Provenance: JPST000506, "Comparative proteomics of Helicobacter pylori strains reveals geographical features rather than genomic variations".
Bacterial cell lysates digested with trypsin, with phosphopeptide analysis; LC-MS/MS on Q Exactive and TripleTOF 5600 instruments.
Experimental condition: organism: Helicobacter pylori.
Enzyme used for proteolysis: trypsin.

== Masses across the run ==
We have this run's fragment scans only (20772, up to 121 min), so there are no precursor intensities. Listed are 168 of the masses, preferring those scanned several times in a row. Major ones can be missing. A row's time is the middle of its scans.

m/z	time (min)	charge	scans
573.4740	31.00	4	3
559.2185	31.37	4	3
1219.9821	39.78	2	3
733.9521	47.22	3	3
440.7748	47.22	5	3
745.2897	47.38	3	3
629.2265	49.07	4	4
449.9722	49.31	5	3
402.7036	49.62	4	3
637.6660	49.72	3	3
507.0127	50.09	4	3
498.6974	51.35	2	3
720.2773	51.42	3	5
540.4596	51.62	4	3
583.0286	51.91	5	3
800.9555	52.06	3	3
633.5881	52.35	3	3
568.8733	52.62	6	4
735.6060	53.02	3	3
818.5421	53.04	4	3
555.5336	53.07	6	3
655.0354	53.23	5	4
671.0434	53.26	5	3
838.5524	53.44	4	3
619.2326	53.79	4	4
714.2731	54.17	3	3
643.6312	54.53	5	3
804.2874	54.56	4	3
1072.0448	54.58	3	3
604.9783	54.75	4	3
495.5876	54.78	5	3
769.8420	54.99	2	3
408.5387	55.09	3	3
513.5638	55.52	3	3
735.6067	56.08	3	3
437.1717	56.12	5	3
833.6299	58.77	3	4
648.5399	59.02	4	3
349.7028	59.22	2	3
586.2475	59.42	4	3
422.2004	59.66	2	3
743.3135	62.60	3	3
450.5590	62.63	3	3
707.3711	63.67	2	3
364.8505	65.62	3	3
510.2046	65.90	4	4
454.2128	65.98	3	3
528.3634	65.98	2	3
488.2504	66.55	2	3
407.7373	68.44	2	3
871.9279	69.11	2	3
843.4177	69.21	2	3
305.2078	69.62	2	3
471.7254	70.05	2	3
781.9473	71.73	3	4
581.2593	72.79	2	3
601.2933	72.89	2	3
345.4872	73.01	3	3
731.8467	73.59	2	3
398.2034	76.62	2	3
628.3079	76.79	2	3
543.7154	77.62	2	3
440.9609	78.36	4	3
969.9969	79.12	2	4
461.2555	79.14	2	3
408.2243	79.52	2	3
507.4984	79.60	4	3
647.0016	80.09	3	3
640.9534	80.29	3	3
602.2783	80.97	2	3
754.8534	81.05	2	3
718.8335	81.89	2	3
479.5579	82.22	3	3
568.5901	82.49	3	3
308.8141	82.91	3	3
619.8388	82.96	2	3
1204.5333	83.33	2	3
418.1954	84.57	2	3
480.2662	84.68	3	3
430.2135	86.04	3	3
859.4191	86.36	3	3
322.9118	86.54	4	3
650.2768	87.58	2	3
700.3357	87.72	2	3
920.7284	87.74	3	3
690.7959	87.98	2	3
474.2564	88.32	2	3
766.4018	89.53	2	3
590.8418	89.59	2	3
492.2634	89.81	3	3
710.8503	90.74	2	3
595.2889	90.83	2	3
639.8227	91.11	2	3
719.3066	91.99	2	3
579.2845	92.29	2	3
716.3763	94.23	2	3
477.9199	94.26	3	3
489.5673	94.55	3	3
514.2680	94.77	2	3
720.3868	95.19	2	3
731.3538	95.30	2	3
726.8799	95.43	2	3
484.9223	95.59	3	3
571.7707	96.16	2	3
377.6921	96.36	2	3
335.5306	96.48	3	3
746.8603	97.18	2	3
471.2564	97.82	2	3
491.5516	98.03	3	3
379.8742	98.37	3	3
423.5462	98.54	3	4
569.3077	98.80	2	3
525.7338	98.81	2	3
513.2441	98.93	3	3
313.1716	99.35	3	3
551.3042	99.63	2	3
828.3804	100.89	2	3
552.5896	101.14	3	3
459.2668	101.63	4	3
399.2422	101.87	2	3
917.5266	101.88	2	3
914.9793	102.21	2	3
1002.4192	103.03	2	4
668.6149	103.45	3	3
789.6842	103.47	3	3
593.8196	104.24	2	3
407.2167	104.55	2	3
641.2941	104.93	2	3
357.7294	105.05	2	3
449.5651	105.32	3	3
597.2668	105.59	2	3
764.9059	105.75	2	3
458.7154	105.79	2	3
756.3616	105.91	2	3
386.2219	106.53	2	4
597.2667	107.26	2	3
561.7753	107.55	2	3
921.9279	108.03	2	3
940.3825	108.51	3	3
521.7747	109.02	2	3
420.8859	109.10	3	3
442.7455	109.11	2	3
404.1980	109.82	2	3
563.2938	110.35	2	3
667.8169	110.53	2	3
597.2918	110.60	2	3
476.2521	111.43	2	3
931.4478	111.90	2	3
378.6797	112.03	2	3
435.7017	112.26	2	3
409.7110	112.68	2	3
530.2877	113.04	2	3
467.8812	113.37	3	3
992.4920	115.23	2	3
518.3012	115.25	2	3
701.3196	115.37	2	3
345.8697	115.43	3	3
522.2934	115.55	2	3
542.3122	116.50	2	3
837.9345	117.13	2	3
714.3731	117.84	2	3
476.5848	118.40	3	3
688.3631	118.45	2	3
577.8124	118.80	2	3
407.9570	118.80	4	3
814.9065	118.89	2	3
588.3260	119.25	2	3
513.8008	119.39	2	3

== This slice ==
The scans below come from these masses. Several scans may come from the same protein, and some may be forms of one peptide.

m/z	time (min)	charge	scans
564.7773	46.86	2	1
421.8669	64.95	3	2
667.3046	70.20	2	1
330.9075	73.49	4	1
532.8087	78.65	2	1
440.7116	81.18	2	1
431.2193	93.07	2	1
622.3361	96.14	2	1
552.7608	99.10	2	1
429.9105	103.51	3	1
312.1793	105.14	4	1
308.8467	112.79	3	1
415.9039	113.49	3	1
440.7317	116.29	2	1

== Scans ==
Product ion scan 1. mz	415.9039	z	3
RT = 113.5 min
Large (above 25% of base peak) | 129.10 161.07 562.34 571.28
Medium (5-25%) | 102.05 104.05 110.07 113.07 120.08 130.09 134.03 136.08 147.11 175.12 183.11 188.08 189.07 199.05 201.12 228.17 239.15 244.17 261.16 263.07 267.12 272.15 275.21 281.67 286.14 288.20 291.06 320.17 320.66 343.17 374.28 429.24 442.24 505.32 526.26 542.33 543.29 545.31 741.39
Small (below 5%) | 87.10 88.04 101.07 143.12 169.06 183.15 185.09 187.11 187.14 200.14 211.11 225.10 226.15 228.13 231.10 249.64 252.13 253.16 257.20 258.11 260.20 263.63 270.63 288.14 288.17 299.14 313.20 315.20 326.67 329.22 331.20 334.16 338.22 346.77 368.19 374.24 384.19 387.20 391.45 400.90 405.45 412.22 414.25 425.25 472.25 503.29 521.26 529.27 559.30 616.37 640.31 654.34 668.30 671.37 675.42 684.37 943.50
Leading candidate: [Carbamidomethyl]-VREELGMVKK
Confidence in the match: 0.70
Peak assignments: {"a1": 129.10, "b4": 571.28, "y5": 562.34, "y1": 147.11, "b4^2": 286.14, "y3": 374.28, "y2": 275.21, "y1-NH3": 130.09, "immonium E": 102.05, "b6": 741.39, "immonium M": 104.05, "a4": 543.29, "internal-VK": 228.17, "y5^2": 281.67, "y9^2": 545.31, "y4": 505.32, "b3": 442.24, "internal-GM": 189.07, "y4^2": 253.16, "y6": 675.42, "y2-H2O": 257.20, "y6^2": 338.22, "a3": 414.25, "b2": 313.20, "internal-GMV": 288.14}

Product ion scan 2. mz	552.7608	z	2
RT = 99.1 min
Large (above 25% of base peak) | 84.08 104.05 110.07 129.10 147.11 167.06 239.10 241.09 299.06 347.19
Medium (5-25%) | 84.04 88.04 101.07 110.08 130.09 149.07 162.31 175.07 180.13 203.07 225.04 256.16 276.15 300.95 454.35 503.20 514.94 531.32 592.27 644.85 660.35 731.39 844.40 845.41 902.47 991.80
Leading candidate: DSGNAEAIAEK
Confidence in the match: 0.99
Peak assignments: {"y1": 147.11, "y1-H2O": 129.10, "immonium K-NH3": 84.08, "y3": 347.19, "a2": 175.07, "a1": 88.04, "y5": 531.32, "y9": 902.47, "b2": 203.07, "y2": 276.15, "y6": 660.35, "immonium E-H2O": 84.04, "y7": 731.39, "internal-AIA": 256.16, "y1-NH3": 130.09}

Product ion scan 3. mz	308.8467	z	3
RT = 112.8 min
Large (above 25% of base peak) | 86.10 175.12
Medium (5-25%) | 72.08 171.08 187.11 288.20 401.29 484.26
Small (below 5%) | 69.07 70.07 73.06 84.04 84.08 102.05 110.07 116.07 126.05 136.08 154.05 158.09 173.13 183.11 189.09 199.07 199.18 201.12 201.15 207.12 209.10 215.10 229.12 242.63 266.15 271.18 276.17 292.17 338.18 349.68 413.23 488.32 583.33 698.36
Leading candidate: IIDVAHTR
Confidence in the match: 0.99
Peak assignments: {"immonium L/I": 86.10, "y1": 175.12, "y4": 484.26, "internal-DV-CO": 187.11, "immonium V": 72.08, "a2": 199.18, "y3": 413.23, "y3^2": 207.12, "y4^2": 242.63, "y6": 698.36, "internal-ID": 229.12, "y5": 583.33, "y2": 276.17, "internal-ID-CO": 201.12, "immonium H": 110.07, "y5^2": 292.17, "internal-DV": 215.10, "y1-NH3": 158.09, "internal-AH": 209.10, "y6^2": 349.68}

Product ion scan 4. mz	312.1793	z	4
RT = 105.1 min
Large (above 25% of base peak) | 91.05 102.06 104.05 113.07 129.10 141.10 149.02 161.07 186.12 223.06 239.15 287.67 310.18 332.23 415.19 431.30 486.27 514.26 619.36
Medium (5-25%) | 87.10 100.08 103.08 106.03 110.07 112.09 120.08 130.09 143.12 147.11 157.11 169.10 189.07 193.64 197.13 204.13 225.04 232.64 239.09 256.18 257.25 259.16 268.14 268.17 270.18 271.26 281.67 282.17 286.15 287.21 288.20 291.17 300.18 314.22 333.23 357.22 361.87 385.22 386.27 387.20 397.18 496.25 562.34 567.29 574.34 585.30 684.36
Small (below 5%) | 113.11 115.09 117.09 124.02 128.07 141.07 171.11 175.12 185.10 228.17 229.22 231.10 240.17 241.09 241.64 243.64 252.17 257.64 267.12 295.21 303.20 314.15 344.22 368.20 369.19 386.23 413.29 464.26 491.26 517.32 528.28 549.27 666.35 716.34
Leading candidate: VREELGMVK[Carbamidomethyl]K
Confidence in the match: 0.75
Peak assignments: {"internal-REE": 415.19, "y2": 332.23, "b4": 514.26, "b2-NH3": 239.15, "y3": 431.30, "immonium M": 104.05, "y1-H2O": 129.10, "immonium E": 102.06, "y5": 619.36, "y5^2": 310.18, "a4": 486.27, "y1-NH3": 130.09, "y1": 147.11, "b3": 385.22, "b2": 256.18, "internal-REE-H2O": 397.18, "immonium R-NH3": 112.09, "y4^2": 281.67, "a3": 357.22, "y4": 562.34, "b2-NH3^2": 120.08, "b6": 684.36, "b4-H2O": 496.25, "y2-H2O": 314.22, "internal-REEL": 528.28, "b4^2": 257.64, "b6-H2O": 666.35, "y3-H2O": 413.29}

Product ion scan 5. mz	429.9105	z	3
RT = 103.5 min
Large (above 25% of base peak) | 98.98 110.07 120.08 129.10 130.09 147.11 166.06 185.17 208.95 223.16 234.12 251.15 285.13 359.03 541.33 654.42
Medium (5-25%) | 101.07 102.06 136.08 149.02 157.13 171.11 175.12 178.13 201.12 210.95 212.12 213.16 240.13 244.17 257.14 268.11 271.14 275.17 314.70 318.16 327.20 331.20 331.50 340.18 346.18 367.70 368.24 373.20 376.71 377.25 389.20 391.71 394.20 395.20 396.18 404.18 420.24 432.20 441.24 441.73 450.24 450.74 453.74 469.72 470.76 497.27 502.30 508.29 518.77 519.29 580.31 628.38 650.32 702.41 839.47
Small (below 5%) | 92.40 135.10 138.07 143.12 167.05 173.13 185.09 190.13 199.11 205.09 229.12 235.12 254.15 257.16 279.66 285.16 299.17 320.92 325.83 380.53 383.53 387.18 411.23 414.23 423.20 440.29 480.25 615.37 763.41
Leading candidate: LHPTHSINIQK
Confidence in the match: 0.50
Runners-up: LHPTHSLNIQK - 0.50
Peak assignments (best match): {"immonium H": 110.07, "y1-H2O": 129.10, "b2": 251.15, "y1": 147.11, "y1-NH3": 130.09, "a2": 223.16, "y7^2": 420.24, "y9^2": 519.29, "immonium Q": 101.07, "y6": 702.41, "b8^2": 450.74, "y7": 839.47, "y8^2": 470.76, "y2": 275.17, "y4": 502.30, "internal-PTHSIN": 650.32, "b8-H2O^2": 441.73, "y2-H2O": 257.16, "internal-PTHS": 423.20, "y7-H2O^2": 411.23}

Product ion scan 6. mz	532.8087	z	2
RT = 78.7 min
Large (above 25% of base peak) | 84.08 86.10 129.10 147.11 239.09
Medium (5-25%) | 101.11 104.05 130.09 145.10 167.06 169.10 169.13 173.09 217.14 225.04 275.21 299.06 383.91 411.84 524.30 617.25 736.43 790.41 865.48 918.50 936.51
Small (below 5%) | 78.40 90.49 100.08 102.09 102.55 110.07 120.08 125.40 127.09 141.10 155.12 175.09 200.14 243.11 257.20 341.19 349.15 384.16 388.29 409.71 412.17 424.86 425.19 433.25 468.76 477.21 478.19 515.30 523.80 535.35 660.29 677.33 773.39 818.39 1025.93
Leading candidate: KAESNFLKK
Confidence in the match: 0.99
Peak assignments: {"y1-H2O": 129.10, "immonium K-NH3": 84.08, "y1": 147.11, "immonium L/I": 86.10, "y8": 936.51, "precursor-NH3^2": 524.30, "y1-NH3": 130.09, "y7": 865.48, "b7": 790.41, "y2": 275.21, "b8": 918.50, "a1": 101.11, "y6": 736.43, "y8^2": 468.76, "precursor-H2O^2": 523.80, "immonium F": 120.08, "b7-NH3": 773.39, "b6": 677.33, "b2": 200.14, "y2-H2O": 257.20, "internal-ESNF": 478.19, "internal-SNF": 349.15, "y7^2": 433.25, "y3": 388.29}

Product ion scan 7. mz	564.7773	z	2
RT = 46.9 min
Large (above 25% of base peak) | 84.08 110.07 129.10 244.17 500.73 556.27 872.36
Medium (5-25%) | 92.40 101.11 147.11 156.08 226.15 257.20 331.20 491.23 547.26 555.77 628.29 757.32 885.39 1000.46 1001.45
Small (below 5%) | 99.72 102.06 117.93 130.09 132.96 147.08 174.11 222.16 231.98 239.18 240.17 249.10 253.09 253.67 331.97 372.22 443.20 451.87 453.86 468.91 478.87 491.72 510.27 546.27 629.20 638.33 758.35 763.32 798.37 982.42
Leading candidate: KKDEHC[Carbamidomethyl]SPK
Confidence in the match: 0.99
Peak assignments: {"immonium K-NH3": 84.08, "y1-H2O": 129.10, "y7": 872.36, "immonium H": 110.07, "precursor-NH3^2": 556.27, "y2": 244.17, "y8^2": 500.73, "precursor-H2O^2": 555.77, "b7": 885.39, "y8": 1000.46, "y4": 491.23, "y5": 628.29, "a1": 101.11, "y6": 757.32, "y3": 331.20, "y1": 147.11, "b2": 257.20, "y2-H2O": 226.15, "b7^2": 443.20, "b3": 372.22, "b5": 638.33, "immonium E": 102.06, "y1-NH3": 130.09, "b8^2": 491.72, "b2-NH3": 240.17, "b2-H2O": 239.18}

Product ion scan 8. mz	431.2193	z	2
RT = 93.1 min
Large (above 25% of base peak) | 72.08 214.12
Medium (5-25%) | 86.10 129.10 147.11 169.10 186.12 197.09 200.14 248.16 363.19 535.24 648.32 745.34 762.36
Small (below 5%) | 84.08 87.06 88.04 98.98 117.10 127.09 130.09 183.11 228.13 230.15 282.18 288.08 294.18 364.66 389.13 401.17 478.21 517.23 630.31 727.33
Leading candidate: VNLGDDTK
Confidence in the match: 0.99
Peak assignments: {"immonium V": 72.08, "b2": 214.12, "y2": 248.16, "y5": 535.24, "y6": 648.32, "b2-NH3": 197.09, "immonium L/I": 86.10, "y7-NH3": 745.34, "y1": 147.11, "y7": 762.36, "y1-H2O": 129.10, "y3": 363.19, "a2": 186.12, "internal-NL-CO": 200.14, "immonium K-NH3": 84.08, "y4": 478.21, "y2-H2O": 230.15, "y1-NH3": 130.09, "internal-LGDD": 401.17, "internal-NL": 228.13, "y5-H2O": 517.23, "internal-GDD": 288.08, "y6-H2O": 630.31, "immonium N": 87.06, "internal-GDDT": 389.13, "immonium D": 88.04}

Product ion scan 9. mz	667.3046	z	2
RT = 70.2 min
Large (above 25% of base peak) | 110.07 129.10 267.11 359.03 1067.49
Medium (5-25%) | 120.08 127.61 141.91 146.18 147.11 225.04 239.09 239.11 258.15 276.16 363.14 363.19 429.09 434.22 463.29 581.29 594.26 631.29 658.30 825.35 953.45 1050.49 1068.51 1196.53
Leading candidate: HENKEDFASEK
Confidence in the match: 0.99
Peak assignments: {"immonium H": 110.07, "b2": 267.11, "y9": 1067.49, "y1-H2O": 129.10, "a2": 239.11, "y1": 147.11, "y5": 581.29, "precursor-H2O^2": 658.30, "y8": 953.45, "b10^2": 594.26, "y3": 363.19, "y2-H2O": 258.15, "b3-H2O": 363.14, "y10": 1196.53, "y2": 276.16, "y4": 434.22, "y7": 825.35, "immonium F": 120.08, "y9-NH3": 1050.49}

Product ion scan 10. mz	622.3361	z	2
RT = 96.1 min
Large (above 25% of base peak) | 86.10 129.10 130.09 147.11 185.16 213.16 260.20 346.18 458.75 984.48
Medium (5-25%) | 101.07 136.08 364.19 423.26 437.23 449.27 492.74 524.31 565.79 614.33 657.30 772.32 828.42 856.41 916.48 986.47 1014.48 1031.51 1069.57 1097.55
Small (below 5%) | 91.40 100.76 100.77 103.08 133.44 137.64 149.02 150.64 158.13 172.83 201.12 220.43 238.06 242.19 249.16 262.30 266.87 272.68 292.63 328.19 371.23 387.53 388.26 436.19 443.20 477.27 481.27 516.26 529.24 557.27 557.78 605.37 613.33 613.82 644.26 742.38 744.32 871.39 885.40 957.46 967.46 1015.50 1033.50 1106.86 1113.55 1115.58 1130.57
Leading candidate: IVDERNEQIK
Confidence in the match: 0.99
Peak assignments: {"immonium L/I": 86.10, "a2": 185.16, "y1": 147.11, "y7^2": 458.75, "b8": 984.48, "y2": 260.20, "y1-H2O": 129.10, "y1-NH3": 130.09, "b2": 213.16, "y8": 1031.51, "b9": 1097.55, "b6^2": 364.19, "a9": 1069.57, "y9^2": 565.79, "b7": 856.41, "b8^2": 492.74, "y8-NH3": 1014.48, "y7": 916.48, "immonium Q": 101.07, "a7": 828.42, "y9": 1130.57, "y9-NH3": 1113.55, "y2-H2O": 242.19, "y8^2": 516.26, "b3": 328.19, "b5": 613.33, "precursor-NH3^2": 613.82, "y3-NH3": 371.23, "b8-NH3": 967.46, "y9-NH3^2": 557.27, "y3": 388.26}

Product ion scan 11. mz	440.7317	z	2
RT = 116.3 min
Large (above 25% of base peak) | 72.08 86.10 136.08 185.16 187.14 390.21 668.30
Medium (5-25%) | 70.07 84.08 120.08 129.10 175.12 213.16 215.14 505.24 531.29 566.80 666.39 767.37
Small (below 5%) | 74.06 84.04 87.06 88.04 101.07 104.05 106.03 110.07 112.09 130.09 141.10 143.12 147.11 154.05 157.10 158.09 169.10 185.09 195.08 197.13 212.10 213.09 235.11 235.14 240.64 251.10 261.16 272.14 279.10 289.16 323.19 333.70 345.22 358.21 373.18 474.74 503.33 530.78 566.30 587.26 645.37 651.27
Leading candidate: LVYDTNR
Confidence in the match: 0.99
Peak assignments: {"a2": 185.16, "immonium L/I": 86.10, "y5": 668.30, "immonium V": 72.08, "y3": 390.21, "immonium Y": 136.08, "b2": 213.16, "y1": 175.12, "y4": 505.24, "y6": 767.37, "y3-NH3": 373.18, "y5-NH3": 651.27, "y2-NH3": 272.14, "immonium T": 74.06, "b3-H2O": 358.21, "internal-YD": 279.10, "immonium R-NH3": 112.09, "immonium D": 88.04, "immonium N": 87.06, "y1-NH3": 158.09, "y2": 289.16, "internal-YD-CO": 251.10}

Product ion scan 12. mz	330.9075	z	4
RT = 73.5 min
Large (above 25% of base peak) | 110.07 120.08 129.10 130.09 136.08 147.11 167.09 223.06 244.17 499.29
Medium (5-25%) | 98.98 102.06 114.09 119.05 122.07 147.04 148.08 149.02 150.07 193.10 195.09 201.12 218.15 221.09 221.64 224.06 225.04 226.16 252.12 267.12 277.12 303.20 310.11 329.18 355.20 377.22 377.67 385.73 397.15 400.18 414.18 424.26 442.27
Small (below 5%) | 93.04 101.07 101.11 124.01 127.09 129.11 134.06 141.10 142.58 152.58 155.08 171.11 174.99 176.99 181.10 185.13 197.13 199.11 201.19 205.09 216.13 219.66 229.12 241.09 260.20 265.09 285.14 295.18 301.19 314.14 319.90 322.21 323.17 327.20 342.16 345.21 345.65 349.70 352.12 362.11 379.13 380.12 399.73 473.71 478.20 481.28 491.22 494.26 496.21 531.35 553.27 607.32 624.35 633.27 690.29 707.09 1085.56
Leading candidate: H[Carbamidomethyl]DSVHGHFEAK
Confidence in the match: 0.55
Runners-up: [Carbamidomethyl]-HDSVHGHFEAK - 0.30
Peak assignments (best match): {"y1-H2O": 129.10, "immonium F": 120.08, "immonium H": 110.07, "y1": 147.11, "a1": 167.09, "y1-NH3": 130.09, "y2": 218.15, "b2": 310.11, "y3-H2O": 329.18, "y2-NH3": 201.12, "b3": 397.15, "b7^2": 414.18, "immonium E": 102.06, "immonium K": 101.11, "y4": 494.26, "b5": 633.27, "b4": 496.21, "internal-GHF": 342.16, "b4-H2O": 478.20, "b6": 690.29, "b3-H2O": 379.13, "b6^2": 345.65}

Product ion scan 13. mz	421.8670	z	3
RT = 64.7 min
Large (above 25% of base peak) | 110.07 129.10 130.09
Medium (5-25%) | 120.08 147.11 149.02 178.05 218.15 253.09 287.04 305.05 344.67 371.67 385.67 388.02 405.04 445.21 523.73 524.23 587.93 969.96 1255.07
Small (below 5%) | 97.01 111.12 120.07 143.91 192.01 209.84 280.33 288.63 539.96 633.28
Leading candidate: HDSVHGHFEAK
Confidence in the match: 0.99
Peak assignments: {"immonium H": 110.07, "y1-H2O": 129.10, "y1-NH3": 130.09, "y1": 147.11, "b7^2": 385.67, "y2": 218.15, "b2": 253.09, "immonium F": 120.08, "b9^2+i": 524.23, "b9^2": 523.73, "y6^2": 344.67, "b6": 633.28, "b5^2": 288.63}

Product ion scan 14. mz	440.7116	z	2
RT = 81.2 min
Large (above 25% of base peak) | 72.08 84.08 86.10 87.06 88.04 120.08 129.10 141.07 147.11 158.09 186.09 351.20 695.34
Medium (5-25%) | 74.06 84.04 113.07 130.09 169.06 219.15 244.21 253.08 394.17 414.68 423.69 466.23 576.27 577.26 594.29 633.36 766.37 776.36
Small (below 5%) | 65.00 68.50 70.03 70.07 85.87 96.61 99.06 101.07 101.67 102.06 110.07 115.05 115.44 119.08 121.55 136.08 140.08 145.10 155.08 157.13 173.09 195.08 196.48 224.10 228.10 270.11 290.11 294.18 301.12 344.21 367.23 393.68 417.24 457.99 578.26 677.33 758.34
Leading candidate: NATQN[Deamidated]GFK
Confidence in the match: 0.99
Peak assignments: {"a2": 158.09, "y1-H2O": 129.10, "a1": 87.06, "immonium F": 120.08, "y3": 351.20, "y6": 695.34, "y1": 147.11, "immonium K-NH3": 84.08, "b2": 186.09, "y4": 466.23, "y1-NH3": 130.09, "immonium T": 74.06, "y5": 594.29, "y5-NH3": 577.26, "immonium Q-NH3": 84.04, "y7": 766.37, "b2-NH3": 169.06, "immonium Q": 101.07, "y2": 294.18, "internal-AT": 173.09, "internal-AT-CO": 145.10, "y6-H2O": 677.33, "b3-NH3": 270.11, "internal-AT-H2O": 155.08}

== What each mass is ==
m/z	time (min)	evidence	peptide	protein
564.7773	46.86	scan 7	KKDEHC[Carbamidomethyl]SPK	DUF1104 domain-containing protein (A0AAD1DAZ3)
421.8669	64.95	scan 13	HDSVHGHFEAK	gap
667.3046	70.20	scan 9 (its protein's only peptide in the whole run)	HENKEDFASEK	3'-5' exonuclease (A0ABD7CCB3) (rests on one peptide)
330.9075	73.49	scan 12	H[Carbamidomethyl]DSVHGHFEAK (site uncertain)	gap
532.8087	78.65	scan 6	KAESNFLKK	Uncharacterized protein (A0AB36S1G9)
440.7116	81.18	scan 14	NATQN[Deamidated]GFK	Iron-sulfur cluster-binding protein (A0A438W3E0)
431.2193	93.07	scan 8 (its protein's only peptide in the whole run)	VNLGDDTK	Polyisoprenoid-binding protein (A0A1V3AAV3) (rests on one peptide)
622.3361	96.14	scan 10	IVDERNEQIK	Uncharacterized protein (A0AB36S1G9)
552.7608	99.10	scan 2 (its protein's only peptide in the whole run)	DSGNAEAIAEK	fldA (rests on one peptide)
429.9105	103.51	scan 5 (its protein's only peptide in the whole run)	LHPTHSINIQK (I or L uncertain)	Methyltransferase domain-containing protein (A0AAW9KDB5) (rests on one peptide)
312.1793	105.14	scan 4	VREELGMVK[Carbamidomethyl]K (uncertain)	lpp20, if the peptide is right
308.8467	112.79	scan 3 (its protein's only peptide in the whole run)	IIDVAHTR	HipA-like C-terminal domain-containing protein (A0ABD4B8W6) (rests on one peptide)
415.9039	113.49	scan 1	[Carbamidomethyl]-VREELGMVKK (uncertain)	lpp20, if the peptide is right
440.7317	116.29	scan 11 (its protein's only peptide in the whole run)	LVYDTNR	Outer membrane protein (A0AAD1G3Q6) (rests on one peptide)

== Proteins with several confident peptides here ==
- Scans 6 and 10: 2 peptides of Uncharacterized protein (BB468_07760, A0AB36S1G9). These scans cover residues 105-114 and 133-141 of its 216 residues.